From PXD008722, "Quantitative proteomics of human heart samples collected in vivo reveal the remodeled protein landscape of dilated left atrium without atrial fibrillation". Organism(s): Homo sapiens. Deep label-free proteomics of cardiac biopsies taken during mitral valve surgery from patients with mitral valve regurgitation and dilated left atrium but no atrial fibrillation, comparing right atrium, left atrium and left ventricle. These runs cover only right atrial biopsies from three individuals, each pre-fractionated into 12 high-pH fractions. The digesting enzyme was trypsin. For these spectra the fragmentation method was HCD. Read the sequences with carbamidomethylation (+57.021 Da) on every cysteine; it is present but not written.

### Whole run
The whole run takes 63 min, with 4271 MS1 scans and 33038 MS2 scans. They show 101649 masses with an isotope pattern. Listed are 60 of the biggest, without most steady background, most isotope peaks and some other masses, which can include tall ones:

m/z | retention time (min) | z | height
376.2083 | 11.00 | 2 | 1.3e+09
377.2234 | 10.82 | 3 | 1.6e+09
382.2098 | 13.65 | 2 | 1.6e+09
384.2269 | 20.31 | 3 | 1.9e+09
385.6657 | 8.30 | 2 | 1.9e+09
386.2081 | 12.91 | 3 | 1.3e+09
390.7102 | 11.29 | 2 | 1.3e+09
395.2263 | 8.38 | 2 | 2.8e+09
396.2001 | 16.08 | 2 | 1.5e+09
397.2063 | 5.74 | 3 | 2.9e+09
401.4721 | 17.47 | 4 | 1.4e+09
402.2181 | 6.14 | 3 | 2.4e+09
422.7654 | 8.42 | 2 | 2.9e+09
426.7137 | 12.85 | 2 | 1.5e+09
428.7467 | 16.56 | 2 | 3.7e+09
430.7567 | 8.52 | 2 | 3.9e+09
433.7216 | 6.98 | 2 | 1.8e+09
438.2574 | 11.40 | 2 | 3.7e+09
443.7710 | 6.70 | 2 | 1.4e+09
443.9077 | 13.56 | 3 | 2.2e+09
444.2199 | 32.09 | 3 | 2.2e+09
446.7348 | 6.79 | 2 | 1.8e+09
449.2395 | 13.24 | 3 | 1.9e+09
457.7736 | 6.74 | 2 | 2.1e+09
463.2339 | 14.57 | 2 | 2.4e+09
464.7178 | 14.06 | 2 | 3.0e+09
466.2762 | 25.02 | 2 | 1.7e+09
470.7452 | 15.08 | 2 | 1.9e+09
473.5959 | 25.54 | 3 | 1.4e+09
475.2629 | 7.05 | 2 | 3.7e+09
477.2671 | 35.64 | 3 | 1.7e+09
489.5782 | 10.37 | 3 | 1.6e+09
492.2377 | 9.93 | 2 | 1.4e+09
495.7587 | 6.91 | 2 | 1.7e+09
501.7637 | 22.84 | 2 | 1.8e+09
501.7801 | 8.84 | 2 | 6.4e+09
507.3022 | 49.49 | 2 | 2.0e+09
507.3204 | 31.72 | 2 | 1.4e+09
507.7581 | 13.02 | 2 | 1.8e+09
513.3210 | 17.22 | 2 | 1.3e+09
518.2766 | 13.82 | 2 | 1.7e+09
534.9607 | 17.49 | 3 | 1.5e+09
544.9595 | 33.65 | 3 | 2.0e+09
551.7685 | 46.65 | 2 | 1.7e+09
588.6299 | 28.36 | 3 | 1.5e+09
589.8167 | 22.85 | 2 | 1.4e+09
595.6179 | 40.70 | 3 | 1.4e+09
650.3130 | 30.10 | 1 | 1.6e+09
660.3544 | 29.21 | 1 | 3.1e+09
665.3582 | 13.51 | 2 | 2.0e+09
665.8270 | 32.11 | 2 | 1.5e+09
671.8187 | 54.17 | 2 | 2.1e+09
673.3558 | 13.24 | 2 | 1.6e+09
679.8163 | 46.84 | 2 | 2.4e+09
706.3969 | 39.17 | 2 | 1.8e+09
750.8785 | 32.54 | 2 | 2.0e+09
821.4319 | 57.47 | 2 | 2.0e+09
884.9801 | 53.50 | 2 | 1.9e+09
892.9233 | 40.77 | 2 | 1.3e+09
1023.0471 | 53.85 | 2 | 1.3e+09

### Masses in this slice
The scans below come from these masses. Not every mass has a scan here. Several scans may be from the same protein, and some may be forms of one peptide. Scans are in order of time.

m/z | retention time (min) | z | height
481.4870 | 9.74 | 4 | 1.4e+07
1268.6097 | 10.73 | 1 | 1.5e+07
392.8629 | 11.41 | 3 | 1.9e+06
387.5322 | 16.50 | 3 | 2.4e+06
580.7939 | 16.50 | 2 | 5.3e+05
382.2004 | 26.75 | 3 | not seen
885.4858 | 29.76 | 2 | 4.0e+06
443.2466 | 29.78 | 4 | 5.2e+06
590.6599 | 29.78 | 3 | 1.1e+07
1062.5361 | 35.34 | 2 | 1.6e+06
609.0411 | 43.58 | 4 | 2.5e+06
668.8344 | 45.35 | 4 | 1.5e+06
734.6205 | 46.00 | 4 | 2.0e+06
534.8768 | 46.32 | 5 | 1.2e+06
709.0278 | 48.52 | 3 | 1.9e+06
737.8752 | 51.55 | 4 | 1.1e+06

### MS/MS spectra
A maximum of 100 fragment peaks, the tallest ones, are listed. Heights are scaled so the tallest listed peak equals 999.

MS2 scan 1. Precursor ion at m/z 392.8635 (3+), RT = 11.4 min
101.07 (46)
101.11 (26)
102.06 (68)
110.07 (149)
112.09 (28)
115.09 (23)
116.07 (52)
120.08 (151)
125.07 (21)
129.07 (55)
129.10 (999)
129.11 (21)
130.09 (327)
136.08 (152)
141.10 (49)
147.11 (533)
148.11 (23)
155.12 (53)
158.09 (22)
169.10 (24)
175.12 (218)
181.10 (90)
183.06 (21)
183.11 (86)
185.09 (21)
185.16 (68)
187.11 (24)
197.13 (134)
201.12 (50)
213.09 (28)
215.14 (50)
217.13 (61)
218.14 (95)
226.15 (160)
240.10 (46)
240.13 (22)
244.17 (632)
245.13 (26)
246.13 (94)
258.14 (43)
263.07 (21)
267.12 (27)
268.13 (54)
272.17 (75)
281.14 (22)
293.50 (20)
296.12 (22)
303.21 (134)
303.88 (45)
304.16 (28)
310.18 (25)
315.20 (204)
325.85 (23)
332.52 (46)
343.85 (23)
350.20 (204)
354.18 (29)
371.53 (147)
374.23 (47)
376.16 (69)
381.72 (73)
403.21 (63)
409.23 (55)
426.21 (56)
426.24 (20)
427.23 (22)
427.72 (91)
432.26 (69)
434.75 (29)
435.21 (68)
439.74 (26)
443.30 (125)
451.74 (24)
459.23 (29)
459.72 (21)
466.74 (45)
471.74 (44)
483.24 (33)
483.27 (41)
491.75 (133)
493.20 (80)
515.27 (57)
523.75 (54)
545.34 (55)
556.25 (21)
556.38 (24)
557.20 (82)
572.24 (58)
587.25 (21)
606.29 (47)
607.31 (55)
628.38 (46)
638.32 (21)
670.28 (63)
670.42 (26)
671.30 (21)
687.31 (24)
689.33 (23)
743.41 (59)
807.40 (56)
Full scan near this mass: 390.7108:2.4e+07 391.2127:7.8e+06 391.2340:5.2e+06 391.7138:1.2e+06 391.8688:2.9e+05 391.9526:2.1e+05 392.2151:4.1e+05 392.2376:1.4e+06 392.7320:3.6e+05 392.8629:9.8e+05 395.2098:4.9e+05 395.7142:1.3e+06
Annotated peaks: 101.11 K immonium | 129.10 y1-H2O | 130.09 y1-NH3 | 147.11 y1 | 181.10 b2-CH4SO | 226.15 y2-H2O | 244.17 y2 | 296.12 b3-CH4SO | 315.20 y3 | 343.85 y9+++ | 371.53 prec-CH4SO+++ | 409.23 y7++ | 434.75 y8-CH4SO++ | 443.30 y4 | 466.74 y8++ | 483.27 y9-CH4SO++ | 515.27 y9++ | 556.38 y5 | 557.20 b5-CH4SO | 587.25 int. PDM[Oxidation]NI | 670.28 b6-CH4SO | 670.42 y6
What it could be:
* M[Oxidation]PDM[Oxidation]NIKAPK - firm
Protein: Neuroblast differentiation-associated protein AHNAK (AHNAK, Q09666)

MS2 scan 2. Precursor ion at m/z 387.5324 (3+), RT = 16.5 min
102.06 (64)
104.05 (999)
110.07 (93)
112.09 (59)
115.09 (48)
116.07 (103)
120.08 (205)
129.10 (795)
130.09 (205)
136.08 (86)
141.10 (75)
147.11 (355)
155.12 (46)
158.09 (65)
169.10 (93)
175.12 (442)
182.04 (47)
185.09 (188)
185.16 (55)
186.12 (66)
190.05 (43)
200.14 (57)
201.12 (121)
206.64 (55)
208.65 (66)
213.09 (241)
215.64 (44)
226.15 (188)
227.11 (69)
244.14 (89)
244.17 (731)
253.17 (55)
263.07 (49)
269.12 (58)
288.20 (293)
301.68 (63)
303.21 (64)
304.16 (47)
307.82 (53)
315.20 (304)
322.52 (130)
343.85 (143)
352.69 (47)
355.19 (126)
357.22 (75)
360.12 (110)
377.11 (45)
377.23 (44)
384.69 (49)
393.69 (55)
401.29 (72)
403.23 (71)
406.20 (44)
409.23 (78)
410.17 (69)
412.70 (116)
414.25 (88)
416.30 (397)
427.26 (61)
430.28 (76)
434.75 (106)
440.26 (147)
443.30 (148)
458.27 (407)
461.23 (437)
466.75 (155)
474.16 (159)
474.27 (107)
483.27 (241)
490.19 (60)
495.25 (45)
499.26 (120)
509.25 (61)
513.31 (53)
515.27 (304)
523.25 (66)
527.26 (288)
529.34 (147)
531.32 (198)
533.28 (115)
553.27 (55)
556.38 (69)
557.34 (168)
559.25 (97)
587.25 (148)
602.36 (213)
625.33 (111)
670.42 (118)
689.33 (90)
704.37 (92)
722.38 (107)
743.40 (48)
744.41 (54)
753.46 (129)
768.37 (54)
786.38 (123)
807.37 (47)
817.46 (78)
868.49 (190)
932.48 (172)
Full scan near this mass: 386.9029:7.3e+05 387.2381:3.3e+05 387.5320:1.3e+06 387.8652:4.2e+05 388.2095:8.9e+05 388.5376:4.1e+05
Relative to scan 1, this peptide measures about 15.99 Da lighter. Recurring here: scan 1's y3, y4, y5, y6, y7++, y8++, y9++ and y9+++.
Annotated peaks: 104.05 M immonium | 129.10 y1-H2O | 130.09 y1-NH3 | 147.11 y1 | 226.15 y2-H2O | 244.17 y2 | 315.20 y3 | 343.85 y9+++ | 360.12 int. PDM[Oxidation] | 377.11 int. DM[Oxidation]N | 377.23 y7-CH4SO++ | 409.23 y7++ | 427.26 int. NIKA | 434.75 y8-CH4SO++ | 443.30 y4 | 466.75 y8++ | 474.16 int. PDM[Oxidation]N | 483.27 y9-CH4SO++ | 490.19 int. DM[Oxidation]NI | 515.27 y9++ | 556.38 y5 | 587.25 int. PDM[Oxidation]NI | 670.42 y6 | 753.46 y7-CH4SO | 817.46 y7 | 868.49 y8-CH4SO | 932.48 y8
What it could be:
* MPDM[Oxidation]NIKAPK - firm
Protein: Neuroblast differentiation-associated protein AHNAK (AHNAK, Q09666)
Probably mixed in: SRLTVADIRK/3 at m/z 386.90, with 244.14 b2 | 303.21 y2 | 357.22 b3 | 416.30 y3 | 458.27 b4 | 531.32 y4 | 557.34 b5 | 602.36 y5 | 743.40 b7

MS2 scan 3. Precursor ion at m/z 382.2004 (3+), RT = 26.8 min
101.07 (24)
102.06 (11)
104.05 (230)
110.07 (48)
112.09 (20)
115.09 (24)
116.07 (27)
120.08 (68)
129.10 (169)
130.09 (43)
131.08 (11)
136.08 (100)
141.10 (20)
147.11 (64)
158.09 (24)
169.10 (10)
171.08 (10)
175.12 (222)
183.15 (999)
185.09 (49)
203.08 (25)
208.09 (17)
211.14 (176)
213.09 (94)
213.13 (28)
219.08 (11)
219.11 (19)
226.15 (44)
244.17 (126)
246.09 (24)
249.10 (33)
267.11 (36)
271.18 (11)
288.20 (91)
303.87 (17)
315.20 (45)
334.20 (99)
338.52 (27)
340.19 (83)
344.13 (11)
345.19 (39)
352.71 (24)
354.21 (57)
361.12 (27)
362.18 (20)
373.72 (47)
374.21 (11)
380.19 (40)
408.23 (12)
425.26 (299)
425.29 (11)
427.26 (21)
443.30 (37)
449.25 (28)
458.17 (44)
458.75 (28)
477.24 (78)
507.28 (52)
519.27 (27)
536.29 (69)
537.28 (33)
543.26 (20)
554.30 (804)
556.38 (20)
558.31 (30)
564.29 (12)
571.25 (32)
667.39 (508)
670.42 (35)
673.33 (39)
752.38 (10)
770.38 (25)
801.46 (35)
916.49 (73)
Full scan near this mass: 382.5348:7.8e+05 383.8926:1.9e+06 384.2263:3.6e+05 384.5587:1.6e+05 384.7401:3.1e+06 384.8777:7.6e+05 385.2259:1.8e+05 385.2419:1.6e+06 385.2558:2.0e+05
Relative to scan 2, this peptide measures about 16.00 Da lighter. Shared peaks include that scan's y1, y2, y3, y4, y5 and y6. Shifted by that mass, divided by the ion's charge: that scan's y7 to 801.46, y8 to 916.49, y8++ to 458.75, y9++ to 507.28, y9+++ to 338.52.
Annotated peaks: 104.05 M immonium | 129.10 y1-H2O | 130.09 y1-NH3 | 147.11 y1 | 226.15 y2-H2O | 244.17 y2 | 315.20 y3 | 338.52 y9+++ | 344.13 b3 | 443.30 y4 | 458.75 y8++ | 507.28 y9++ | 556.38 y5 | 670.42 y6 | 801.46 y7 | 916.49 y8
What it could be:
* MPDMNIKAPK - good
Protein: Neuroblast differentiation-associated protein AHNAK (AHNAK, Q09666)

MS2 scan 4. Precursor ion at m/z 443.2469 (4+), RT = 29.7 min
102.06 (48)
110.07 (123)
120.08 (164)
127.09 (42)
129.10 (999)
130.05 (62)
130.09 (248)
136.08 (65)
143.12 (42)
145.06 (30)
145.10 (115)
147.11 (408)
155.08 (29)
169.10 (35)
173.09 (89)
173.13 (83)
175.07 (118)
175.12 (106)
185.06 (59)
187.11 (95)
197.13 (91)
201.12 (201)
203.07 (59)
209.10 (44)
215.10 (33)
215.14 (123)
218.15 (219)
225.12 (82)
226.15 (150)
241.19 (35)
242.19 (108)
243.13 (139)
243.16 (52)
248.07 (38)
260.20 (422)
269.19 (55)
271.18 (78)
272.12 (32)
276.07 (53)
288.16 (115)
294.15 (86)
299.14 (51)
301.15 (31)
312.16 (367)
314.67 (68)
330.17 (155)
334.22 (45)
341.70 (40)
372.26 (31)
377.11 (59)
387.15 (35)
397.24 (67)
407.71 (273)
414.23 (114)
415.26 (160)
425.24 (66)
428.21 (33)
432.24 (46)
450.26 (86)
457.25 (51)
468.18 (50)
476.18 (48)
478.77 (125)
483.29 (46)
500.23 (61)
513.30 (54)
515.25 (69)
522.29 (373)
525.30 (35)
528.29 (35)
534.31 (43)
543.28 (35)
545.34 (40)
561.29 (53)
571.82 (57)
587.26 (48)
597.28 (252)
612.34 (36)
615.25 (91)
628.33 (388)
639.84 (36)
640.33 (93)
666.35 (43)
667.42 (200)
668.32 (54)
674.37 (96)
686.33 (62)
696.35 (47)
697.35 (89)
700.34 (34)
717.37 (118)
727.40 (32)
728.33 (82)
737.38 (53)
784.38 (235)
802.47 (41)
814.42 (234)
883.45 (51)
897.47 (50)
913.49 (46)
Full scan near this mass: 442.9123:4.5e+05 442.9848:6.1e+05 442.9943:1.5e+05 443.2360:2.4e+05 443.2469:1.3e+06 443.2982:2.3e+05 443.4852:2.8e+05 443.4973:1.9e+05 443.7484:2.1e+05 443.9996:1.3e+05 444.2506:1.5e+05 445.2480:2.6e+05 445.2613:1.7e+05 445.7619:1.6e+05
Annotated peaks: 102.06 E immonium | 129.10 y1-H2O | 130.09 y1-NH3 | 147.11 y1 | 242.19 b2 | 260.20 y2 | 272.12 int. GDV | 301.15 int. KGD | 314.67 b6++ | 387.15 int. GDVD | 407.71 b8++ | 414.23 b4 | 432.24 y4 | 450.26 y8++ | 478.77 y9++ | 513.30 b5 | 522.29 y10++ | 525.30 int. PKLEG | 543.28 y5-H2O | 561.29 y5 | 571.82 y11++ | 628.33 b6 | 640.33 int. PKLEGD | 674.37 y6 | 727.40 b7 | 802.47 y7 | 814.42 b8
What it could be:
* LKGDVDVSGPKLEGDIK - firm
Protein: Neuroblast differentiation-associated protein AHNAK (AHNAK, Q09666)

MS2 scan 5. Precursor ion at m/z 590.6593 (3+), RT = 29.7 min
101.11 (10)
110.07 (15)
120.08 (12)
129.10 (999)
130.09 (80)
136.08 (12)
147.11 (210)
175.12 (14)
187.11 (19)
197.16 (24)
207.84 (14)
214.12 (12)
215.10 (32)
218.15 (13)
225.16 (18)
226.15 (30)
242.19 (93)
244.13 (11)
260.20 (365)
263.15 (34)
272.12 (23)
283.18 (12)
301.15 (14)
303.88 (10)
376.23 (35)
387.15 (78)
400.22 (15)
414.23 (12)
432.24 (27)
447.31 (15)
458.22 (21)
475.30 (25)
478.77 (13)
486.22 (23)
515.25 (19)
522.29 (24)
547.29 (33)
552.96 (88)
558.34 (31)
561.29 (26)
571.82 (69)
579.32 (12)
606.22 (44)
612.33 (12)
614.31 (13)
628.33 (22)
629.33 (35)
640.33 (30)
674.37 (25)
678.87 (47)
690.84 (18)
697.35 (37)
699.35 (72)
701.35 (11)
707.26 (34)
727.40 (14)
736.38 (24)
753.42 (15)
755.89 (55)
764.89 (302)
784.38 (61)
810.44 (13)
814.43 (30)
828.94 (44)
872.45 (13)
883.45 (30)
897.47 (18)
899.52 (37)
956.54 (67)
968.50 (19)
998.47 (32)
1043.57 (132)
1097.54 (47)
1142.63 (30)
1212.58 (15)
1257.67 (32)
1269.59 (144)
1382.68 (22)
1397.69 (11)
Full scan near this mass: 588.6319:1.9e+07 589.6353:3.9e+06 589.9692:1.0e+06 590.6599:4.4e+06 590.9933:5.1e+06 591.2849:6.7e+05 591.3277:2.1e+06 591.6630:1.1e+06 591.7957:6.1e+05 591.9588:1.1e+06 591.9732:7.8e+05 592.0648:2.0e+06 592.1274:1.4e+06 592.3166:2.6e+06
Same neutral mass as scan 4, at another charge and at about the same time. The peaks in common include that scan's b8, y1, y2, y4, y6, y9++, y10++ and y11++.
Annotated peaks: 101.11 K immonium | 129.10 y1-H2O | 130.09 y1-NH3 | 147.11 y1 | 187.11 int. VS | 215.10 int. DV | 225.16 b2-NH3 | 226.15 int. PK | 242.19 b2 | 244.13 int. VSG | 260.20 y2 | 272.12 int. GDV | 283.18 int. GPK | 301.15 int. KGD | 387.15 int. GDVD | 400.22 int. KGDV | 414.23 b4 | 432.24 y4 | 478.77 y9++ | 522.29 y10++ | 552.96 y16+++ | 571.82 y11++ | 628.33 b6 | 629.33 y12++ | 640.33 int. PKLEGD | 674.37 y6 | 678.87 y13++ | 727.40 b7 | 736.38 y14++ | 755.89 b15++ | 764.89 y15++ | 814.43 b8 | 828.94 y16++ | 899.52 y8 | 956.54 y9 | 968.50 b10 | 1043.57 y10 | 1142.63 y11 | 1257.67 y12
What it could be:
* LKGDVDVSGPKLEGDIK - firm
Protein: Neuroblast differentiation-associated protein AHNAK (AHNAK, Q09666)

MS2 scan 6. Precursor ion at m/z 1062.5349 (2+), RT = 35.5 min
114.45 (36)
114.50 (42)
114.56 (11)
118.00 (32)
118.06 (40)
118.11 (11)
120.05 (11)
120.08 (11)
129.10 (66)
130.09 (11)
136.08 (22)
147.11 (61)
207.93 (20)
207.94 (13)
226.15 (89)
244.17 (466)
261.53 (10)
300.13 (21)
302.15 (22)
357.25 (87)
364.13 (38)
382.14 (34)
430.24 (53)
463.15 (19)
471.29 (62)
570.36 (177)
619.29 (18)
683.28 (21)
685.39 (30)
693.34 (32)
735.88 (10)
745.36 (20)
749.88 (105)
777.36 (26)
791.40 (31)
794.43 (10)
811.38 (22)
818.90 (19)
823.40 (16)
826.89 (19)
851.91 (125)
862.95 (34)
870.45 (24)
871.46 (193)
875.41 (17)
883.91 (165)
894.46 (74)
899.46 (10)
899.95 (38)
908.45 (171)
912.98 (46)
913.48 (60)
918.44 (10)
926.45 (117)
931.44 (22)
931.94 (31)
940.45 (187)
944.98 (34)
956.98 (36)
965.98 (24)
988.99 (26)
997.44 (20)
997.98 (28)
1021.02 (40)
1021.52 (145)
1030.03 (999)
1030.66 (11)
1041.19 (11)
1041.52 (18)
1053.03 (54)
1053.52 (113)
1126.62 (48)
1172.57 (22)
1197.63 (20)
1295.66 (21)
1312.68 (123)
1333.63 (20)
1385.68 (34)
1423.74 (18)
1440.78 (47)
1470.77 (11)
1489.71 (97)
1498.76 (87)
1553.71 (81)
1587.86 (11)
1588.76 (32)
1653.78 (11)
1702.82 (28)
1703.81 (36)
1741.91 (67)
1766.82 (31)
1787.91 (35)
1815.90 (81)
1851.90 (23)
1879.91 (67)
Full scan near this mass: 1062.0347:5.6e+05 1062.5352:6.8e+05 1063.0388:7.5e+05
Annotated peaks: 120.08 F immonium | 129.10 y1-H2O | 130.09 y1-NH3 | 147.11 y1 | 226.15 y2-H2O | 244.17 y2 | 302.15 int. PGF | 357.25 y3 | 364.13 b3-H2O | 382.14 b3 | 430.24 int. PGFK | 471.29 y4 | 570.36 y5 | 619.29 b6-CH4SO | 683.28 b6 | 685.39 y6 | 777.36 b14++ | 794.43 y14++ | 811.38 b7 | 826.89 b15++ | 862.95 y16-NH3++ | 871.46 y16++ | 875.41 b16-NH3++ | 883.91 b16++ | 912.98 y17-CH4SO++ | 913.48 y17-CH4SO++ isotope | 931.44 b17-H2O++ | 931.94 b17-NH3++ | 940.45 b17++ | 944.98 y17++ | 988.99 b18++ | 997.44 b9 | 1030.03 prec-CH4SO++ | 1053.03 prec-H2O++ | 1053.52 prec-NH3++ | 1126.62 y10 | 1295.66 y12-NH3 | 1312.68 y12 | 1423.74 y13-NH3 | 1440.78 y13 | 1489.71 b14-CH4SO | 1553.71 b14 | 1702.82 b16-CH4SO | 1703.81 b16-CH4SO isotope | 1741.91 y16 | 1766.82 b16 | 1815.90 b17-CH4SO | 1851.90 a17 | 1879.91 b17
What it could be:
* FSM[Oxidation]PGFKGEGREVDVNLPK isolated at M+1 - firm
Protein: Neuroblast differentiation-associated protein AHNAK (AHNAK, Q09666)

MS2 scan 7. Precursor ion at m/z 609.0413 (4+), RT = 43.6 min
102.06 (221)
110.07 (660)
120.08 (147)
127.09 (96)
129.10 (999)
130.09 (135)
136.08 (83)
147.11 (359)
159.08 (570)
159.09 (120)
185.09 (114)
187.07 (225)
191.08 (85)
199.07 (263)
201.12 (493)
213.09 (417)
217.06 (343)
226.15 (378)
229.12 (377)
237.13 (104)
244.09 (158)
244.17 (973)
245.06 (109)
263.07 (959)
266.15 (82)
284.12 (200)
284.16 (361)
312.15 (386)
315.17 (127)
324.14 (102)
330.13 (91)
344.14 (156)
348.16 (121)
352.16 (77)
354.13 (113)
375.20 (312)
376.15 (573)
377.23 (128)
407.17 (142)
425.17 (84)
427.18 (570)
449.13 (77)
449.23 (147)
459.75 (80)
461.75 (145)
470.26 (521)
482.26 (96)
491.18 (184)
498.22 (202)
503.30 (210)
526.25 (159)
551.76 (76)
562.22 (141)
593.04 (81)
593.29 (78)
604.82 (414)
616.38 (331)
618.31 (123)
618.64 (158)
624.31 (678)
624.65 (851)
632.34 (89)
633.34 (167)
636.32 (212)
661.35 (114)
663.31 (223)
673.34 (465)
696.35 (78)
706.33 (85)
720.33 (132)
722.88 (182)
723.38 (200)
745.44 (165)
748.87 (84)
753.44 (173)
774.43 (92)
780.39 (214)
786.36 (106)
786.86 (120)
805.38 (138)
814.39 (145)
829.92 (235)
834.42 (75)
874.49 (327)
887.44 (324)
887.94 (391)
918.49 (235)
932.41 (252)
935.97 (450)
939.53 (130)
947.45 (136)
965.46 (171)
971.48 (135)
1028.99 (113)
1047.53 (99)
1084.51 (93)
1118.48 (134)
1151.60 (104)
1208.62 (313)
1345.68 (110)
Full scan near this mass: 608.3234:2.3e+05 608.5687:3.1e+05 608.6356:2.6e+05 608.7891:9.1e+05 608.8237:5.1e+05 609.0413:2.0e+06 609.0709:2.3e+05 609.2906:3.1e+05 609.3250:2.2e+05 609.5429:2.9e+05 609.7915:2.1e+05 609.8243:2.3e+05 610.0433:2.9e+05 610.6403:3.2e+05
Annotated peaks: 110.07 H immonium | 129.10 y1-H2O | 130.09 y1-NH3 | 147.11 y1 | 159.08 int. DA-CO | 159.09 W immonium | 185.09 int. PD-CO | 187.07 int. DA | 199.07 b2-CH4SO | 201.12 int. DI-CO | 213.09 int. PD | 226.15 y2-H2O | 229.12 int. DI | 237.13 int. VH | 244.17 y2 | 245.06 b2-H2O | 263.07 b2 | 284.12 int. DAP | 312.15 b3-CH4SO | 324.14 int. WH | 330.13 int. DVD | 344.14 int. DID | 348.16 a3 | 352.16 int. DVH | 375.20 y3 | 376.15 b3 | 377.23 y6++ | 407.17 int. HGPD | 427.18 b4-CH4SO | 449.23 y11+++ | 461.75 y7-NH3++ | 470.26 y7++ | 482.26 y12+++ | 491.18 b4 | 498.22 b5-CH4SO | 503.30 y4 | 526.25 int. PDVDV | 562.22 b5 | 604.82 y10++ | 616.38 y5 | 624.31 y16+++ | 624.65 y16+++ isotope | 663.31 int. PDVDVH | 673.34 y11++ | 722.88 y12++ | 723.38 y12++ isotope | 753.44 y6 | 780.39 y13++ | 829.92 y14++ | 887.44 y15++ | 887.94 y15++ isotope | 935.97 y16++ | 939.53 y7 | 971.48 y17++ | 1028.99 y18++ | 1151.60 y9 | 1208.62 y10 | 1345.68 y11
What it could be:
* M[Oxidation]DIDAPDVDVHGPDWHLKMPK isolated at M+1 - firm
Protein: Neuroblast differentiation-associated protein AHNAK (AHNAK, Q09666)

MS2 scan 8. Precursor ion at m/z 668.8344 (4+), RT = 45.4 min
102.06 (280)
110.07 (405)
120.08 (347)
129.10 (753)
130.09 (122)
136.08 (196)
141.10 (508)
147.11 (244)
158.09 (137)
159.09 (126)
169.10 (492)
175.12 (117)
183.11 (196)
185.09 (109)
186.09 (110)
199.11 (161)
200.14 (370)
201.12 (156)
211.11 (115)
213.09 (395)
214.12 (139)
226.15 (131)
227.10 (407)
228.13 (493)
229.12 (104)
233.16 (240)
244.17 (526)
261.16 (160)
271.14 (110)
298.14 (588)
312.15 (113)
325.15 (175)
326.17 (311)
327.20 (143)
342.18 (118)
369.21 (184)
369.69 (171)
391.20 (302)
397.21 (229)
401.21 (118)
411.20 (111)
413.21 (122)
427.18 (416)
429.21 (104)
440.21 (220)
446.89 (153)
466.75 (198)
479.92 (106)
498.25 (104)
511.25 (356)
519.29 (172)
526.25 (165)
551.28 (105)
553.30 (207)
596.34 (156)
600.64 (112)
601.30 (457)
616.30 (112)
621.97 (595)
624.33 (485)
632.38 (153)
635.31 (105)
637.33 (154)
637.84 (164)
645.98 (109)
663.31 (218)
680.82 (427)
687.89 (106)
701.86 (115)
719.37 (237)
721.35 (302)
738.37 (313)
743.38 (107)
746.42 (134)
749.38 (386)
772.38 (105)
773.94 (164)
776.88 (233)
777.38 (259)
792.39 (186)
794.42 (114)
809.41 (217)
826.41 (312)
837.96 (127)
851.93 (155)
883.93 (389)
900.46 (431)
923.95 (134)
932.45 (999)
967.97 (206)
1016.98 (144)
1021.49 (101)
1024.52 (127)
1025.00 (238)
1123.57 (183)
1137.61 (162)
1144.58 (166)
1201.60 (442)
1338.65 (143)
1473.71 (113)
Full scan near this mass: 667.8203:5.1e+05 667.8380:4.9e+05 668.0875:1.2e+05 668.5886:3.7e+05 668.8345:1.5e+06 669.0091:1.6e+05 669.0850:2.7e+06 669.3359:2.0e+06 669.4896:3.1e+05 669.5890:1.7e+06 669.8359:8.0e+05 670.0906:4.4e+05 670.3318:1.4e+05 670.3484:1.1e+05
Annotated peaks: 102.06 E immonium | 110.07 H immonium | 129.10 y1-H2O | 130.09 y1-NH3 | 141.10 a2 | 147.11 y1 | 158.09 int. NA-CO | 159.09 W immonium | 169.10 b2 | 185.09 int. PD-CO | 186.09 int. NA | 199.11 int. PE-CO | 200.14 int. NL-CO | 201.12 int. EV-CO | 211.11 int. EV-H2O | 213.09 int. PD | 214.12 int. VN | 226.15 y2-H2O | 227.10 int. PE | 228.13 int. NL | 229.12 int. EV | 244.17 y2 | 298.14 b3 | 312.15 int. PDV | 326.17 int. PEV | 327.20 y3-CH4SO | 342.18 int. NLN | 369.21 a4 | 391.20 y3 | 397.21 b4 | 413.21 int. NLNA | 427.18 int. PDVD | 440.21 int. PEVN | 446.89 y11+++ | 466.75 y7++ | 479.92 y12+++ | 511.25 b5 | 519.29 y4 | 526.25 int. PDVDV | 551.28 y14+++ | 553.30 int. PEVNL | 596.34 a6 | 601.30 y10++ | 621.97 y16+++ | 624.33 b6 | 632.38 y5 | 663.31 int. PDVDVH | 719.37 y12++ | 746.42 y6 | 776.88 y13++ | 777.38 y13++ isotope | 792.39 y21+++ | 794.42 y14-CH4SO++ | 809.41 b8 | 826.41 y14++ | 851.93 y15-CH4SO++ | 883.93 y15++ | 900.46 y16-CH4SO++ | 923.95 y16-NH3++ | 932.45 y16++ | 967.97 y17++ | 1021.49 b10 | 1025.00 y18++ | 1137.61 y10-CH4SO | 1144.58 y9 | 1201.60 y10 | 1338.65 y11
What it could be:
* APEVNLNAPDVDVHGPDWNLKM[Oxidation]PK - good
Protein: Neuroblast differentiation-associated protein AHNAK (AHNAK, Q09666)

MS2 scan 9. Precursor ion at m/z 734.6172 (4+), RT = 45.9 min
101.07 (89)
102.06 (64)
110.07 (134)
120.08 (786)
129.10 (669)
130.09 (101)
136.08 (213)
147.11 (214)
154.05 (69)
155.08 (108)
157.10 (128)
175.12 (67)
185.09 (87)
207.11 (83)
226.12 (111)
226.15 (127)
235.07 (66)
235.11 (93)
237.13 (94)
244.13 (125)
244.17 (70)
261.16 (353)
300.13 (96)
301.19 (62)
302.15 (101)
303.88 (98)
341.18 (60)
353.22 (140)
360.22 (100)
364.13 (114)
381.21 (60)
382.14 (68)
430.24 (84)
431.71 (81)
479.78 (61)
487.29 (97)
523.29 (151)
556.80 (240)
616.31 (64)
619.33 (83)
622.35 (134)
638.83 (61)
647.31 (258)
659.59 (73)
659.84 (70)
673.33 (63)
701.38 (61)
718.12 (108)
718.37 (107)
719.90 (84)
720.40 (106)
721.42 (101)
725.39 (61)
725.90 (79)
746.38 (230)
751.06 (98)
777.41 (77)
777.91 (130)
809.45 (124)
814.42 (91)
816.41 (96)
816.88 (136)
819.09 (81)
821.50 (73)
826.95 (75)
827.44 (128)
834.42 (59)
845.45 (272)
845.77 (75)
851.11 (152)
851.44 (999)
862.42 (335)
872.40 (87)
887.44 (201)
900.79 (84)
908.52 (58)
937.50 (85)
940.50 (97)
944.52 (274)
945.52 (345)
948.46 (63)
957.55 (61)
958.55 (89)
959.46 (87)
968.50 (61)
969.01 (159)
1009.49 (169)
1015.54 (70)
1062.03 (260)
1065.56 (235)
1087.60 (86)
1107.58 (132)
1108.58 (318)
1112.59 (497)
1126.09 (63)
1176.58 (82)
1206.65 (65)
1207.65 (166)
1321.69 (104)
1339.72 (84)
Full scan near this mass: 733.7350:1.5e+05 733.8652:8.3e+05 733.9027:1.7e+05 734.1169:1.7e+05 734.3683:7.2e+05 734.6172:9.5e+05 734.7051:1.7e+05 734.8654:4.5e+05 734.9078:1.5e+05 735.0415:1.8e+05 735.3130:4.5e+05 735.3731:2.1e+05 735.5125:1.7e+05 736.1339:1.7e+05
Annotated peaks: 102.06 E immonium | 120.08 F immonium | 129.10 y1-H2O | 130.09 y1-NH3 | 147.11 y1 | 207.11 a2 | 226.12 int. VSG-H2O | 226.15 y2-H2O | 235.11 b2 | 244.13 int. VSG | 244.17 y2 | 301.19 y3 | 302.15 int. PGF | 341.18 int. VSGP | 364.13 b3-H2O | 382.14 b3 | 430.24 int. PGFK | 487.29 y5 | 556.80 y11++ | 616.31 int. PGFKGE | 701.38 y7 | 719.90 y14++ | 720.40 y14++ isotope | 777.41 y15++ | 777.91 y15++ isotope | 816.41 y8 | 826.95 y16++ | 851.11 y25+++ | 851.44 y25+++ isotope | 887.44 y9 | 959.46 b18++ | 968.50 y19++ | 969.01 y19++ isotope | 1015.54 y10 | 1112.59 y11 | 1339.72 y13
What it could be:
* FSM[Oxidation]PGFKGEGPEVDVNLPKADVDVSGPK isolated at M+3 - firm
Protein: Neuroblast differentiation-associated protein AHNAK (AHNAK, Q09666)

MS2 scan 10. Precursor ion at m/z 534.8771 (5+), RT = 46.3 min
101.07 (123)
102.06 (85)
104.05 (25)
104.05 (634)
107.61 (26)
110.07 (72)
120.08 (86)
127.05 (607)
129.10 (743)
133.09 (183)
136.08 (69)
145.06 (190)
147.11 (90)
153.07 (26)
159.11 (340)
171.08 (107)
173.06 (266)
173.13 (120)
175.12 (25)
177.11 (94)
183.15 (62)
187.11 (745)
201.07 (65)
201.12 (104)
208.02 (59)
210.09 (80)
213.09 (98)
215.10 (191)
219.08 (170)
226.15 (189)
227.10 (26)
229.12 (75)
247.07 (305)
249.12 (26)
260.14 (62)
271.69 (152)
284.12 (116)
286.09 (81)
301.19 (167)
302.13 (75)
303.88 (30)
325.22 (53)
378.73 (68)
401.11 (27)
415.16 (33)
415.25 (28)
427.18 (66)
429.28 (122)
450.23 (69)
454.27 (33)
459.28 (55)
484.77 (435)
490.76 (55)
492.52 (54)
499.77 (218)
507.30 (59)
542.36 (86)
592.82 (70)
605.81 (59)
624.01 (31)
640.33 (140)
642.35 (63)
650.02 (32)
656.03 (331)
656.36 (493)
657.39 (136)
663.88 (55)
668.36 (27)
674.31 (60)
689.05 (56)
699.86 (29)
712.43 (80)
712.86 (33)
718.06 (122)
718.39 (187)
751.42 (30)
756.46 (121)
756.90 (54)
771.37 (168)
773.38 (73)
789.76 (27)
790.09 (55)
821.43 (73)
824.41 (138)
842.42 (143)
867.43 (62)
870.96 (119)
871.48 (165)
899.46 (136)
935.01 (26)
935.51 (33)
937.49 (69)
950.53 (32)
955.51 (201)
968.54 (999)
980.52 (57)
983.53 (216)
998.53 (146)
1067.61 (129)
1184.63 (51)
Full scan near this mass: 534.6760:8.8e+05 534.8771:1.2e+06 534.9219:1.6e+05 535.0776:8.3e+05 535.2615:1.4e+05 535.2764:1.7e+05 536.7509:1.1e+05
Annotated peaks: 102.06 E immonium | 104.05 M immonium | 129.10 y1-H2O | 145.06 a2 | 147.11 y1 | 173.06 b2 | 226.15 y2-H2O | 271.69 y5++ | 284.12 int. DVS-H2O | 301.19 y3 | 302.13 int. DVS | 325.22 int. KVP | 378.73 y7++ | 427.18 int. PDVD | 429.28 y4 | 484.77 y9++ | 542.36 y5 | 657.39 y6 | 663.88 y12++ | 668.36 int. PDVDIK | 756.46 y7 | 756.90 y14++ | 821.43 y15++ | 870.96 y16++ | 871.48 y8 | 950.53 y9-H2O | 968.54 y9 | 1067.61 y10
What it could be:
* GDVDVSLP[Oxidation]EVEGEMKVPDVDIKGPK isolated at M+2 - firm
Protein: Neuroblast differentiation-associated protein AHNAK (AHNAK, Q09666)

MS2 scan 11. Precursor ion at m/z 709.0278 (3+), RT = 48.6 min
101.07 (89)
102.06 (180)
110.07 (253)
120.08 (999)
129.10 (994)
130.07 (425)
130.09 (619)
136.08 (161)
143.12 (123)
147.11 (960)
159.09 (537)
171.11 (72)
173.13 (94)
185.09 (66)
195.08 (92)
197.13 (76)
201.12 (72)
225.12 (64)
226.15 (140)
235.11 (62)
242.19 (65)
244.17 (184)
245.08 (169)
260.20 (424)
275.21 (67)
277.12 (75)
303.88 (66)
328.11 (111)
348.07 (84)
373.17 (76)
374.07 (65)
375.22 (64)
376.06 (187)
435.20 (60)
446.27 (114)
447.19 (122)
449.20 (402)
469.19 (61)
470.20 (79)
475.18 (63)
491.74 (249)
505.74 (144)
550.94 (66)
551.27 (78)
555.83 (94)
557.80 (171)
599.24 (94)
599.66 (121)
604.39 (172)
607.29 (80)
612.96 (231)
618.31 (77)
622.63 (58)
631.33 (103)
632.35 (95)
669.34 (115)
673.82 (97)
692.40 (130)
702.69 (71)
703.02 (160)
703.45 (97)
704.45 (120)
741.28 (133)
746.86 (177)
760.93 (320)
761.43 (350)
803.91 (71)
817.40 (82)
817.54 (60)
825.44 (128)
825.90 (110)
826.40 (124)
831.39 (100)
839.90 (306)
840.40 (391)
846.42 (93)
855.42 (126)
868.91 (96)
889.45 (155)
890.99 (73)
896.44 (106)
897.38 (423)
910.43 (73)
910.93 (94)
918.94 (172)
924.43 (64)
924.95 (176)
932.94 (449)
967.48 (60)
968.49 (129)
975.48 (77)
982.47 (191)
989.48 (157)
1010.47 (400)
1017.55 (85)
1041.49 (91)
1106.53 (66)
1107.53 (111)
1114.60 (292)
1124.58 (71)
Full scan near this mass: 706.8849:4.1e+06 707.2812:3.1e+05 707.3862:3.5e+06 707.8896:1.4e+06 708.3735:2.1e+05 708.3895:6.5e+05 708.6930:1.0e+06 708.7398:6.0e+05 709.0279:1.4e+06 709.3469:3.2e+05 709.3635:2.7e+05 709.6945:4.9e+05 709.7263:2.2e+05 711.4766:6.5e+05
Annotated peaks: 102.06 E immonium | 129.10 y1-H2O | 130.09 y1-NH3 | 147.11 y1 | 226.15 y2-H2O | 244.17 y2 | 470.20 b5 | 618.31 b12++ | 897.38 b9 | 968.49 y19++ | 1010.47 b10 | 1107.53 b11
What it could be:
* GEGPEVDVNLPKADVDVSGPK isolated at M+3 - speculative
Protein: Neuroblast differentiation-associated protein AHNAK (AHNAK, Q09666), if the peptide is right

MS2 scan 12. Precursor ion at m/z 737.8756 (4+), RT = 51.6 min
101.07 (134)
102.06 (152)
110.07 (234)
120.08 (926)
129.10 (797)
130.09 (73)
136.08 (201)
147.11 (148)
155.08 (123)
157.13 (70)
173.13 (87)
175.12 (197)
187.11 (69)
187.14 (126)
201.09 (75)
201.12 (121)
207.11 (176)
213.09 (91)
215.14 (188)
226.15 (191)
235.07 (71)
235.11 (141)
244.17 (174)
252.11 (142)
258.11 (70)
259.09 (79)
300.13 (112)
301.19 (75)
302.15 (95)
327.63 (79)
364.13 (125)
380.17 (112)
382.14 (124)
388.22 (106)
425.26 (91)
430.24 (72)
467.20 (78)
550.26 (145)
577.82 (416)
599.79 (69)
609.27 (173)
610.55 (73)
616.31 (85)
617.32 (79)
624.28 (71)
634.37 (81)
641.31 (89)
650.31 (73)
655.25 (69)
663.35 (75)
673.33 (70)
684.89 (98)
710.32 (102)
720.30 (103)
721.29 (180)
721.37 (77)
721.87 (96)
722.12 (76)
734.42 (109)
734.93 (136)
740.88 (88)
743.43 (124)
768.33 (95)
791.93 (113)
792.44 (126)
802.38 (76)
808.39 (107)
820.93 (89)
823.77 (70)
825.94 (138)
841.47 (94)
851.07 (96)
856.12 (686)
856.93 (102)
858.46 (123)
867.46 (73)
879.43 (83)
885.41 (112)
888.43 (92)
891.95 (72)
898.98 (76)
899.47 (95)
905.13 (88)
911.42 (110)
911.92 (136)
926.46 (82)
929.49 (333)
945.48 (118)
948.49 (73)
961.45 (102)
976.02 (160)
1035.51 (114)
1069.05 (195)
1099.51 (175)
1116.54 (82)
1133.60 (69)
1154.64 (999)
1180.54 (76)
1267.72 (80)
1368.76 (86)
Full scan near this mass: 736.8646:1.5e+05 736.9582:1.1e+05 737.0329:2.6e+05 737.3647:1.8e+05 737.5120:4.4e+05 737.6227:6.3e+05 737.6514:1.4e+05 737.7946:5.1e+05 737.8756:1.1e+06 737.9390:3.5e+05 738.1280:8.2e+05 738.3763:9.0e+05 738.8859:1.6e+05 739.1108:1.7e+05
Annotated peaks: 102.06 E immonium | 120.08 F immonium | 129.10 y1-H2O | 130.09 y1-NH3 | 147.11 y1 | 155.08 int. PG | 173.13 int. VT-CO | 187.14 int. TL-CO | 201.12 int. VT | 207.11 a2 | 213.09 int. PD | 215.14 int. TL | 226.15 y2-H2O | 235.07 int. SM[Oxidation] | 235.11 b2 | 244.17 y2 | 301.19 y3 | 302.15 int. PGF | 364.13 b3-H2O | 382.14 b3 | 388.22 y4 | 430.24 int. PGFK | 577.82 y11++ | 616.31 int. PGFKGE | 634.37 y12++ | 684.89 y13++ | 734.42 y14++ | 734.93 y14++ isotope | 743.43 y7 | 791.93 y15++ | 792.44 y15++ isotope | 823.77 y24+++ | 841.47 y16++ | 856.12 y25+++ | 858.46 y8 | 898.98 y17++ | 905.13 y26+++ | 929.49 y9 | 976.02 y19++ | 1069.05 y21++ | 1154.64 y11 | 1267.72 y12 | 1368.76 y13
What it could be:
* FSM[Oxidation]PGFKGEGPDVDVTLPKADIEISGPK isolated at M+1 - firm
Protein: Neuroblast differentiation-associated protein AHNAK (AHNAK, Q09666)

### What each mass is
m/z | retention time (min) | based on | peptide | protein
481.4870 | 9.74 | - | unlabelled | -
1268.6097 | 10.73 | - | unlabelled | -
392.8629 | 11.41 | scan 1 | M[Oxidation]PDM[Oxidation]NIKAPK | AHNAK
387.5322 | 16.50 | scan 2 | MPDM[Oxidation]NIKAPK | AHNAK
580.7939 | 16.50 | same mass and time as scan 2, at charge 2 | MPDM[Oxidation]NIKAPK | AHNAK
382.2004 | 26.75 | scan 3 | MPDMNIKAPK | AHNAK
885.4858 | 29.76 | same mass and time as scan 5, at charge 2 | LKGDVDVSGPKLEGDIK | AHNAK
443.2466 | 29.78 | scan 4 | LKGDVDVSGPKLEGDIK | AHNAK
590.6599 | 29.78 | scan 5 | LKGDVDVSGPKLEGDIK | AHNAK
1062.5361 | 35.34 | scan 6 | FSM[Oxidation]PGFKGEGREVDVNLPK isolated at M+1 | AHNAK
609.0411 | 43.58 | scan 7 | M[Oxidation]DIDAPDVDVHGPDWHLKMPK isolated at M+1 | AHNAK
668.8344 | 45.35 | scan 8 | APEVNLNAPDVDVHGPDWNLKM[Oxidation]PK | AHNAK
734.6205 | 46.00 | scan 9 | FSM[Oxidation]PGFKGEGPEVDVNLPKADVDVSGPK isolated at M+3 | AHNAK
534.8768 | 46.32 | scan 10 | GDVDVSLP[Oxidation]EVEGEMKVPDVDIKGPK isolated at M+2 | AHNAK
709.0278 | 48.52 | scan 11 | GEGPEVDVNLPKADVDVSGPK isolated at M+3 (only a guess) | AHNAK, if the peptide is right
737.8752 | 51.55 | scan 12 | FSM[Oxidation]PGFKGEGPDVDVTLPKADIEISGPK isolated at M+1 | AHNAK

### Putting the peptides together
- Scans 1, 2, 3, 4, 5, 6, 7, 8, 9, 10 and 12: 8 peptides of Neuroblast differentiation-associated protein AHNAK (AHNAK, Q09666). These scans cover residues 1262-1280, 1339-1363, 2030-2050, 2251-2278, 3307-3323, 3453-3476, 3533-3542 and 4324-4351 of its 5890 residues. Scan 11 may belong here too.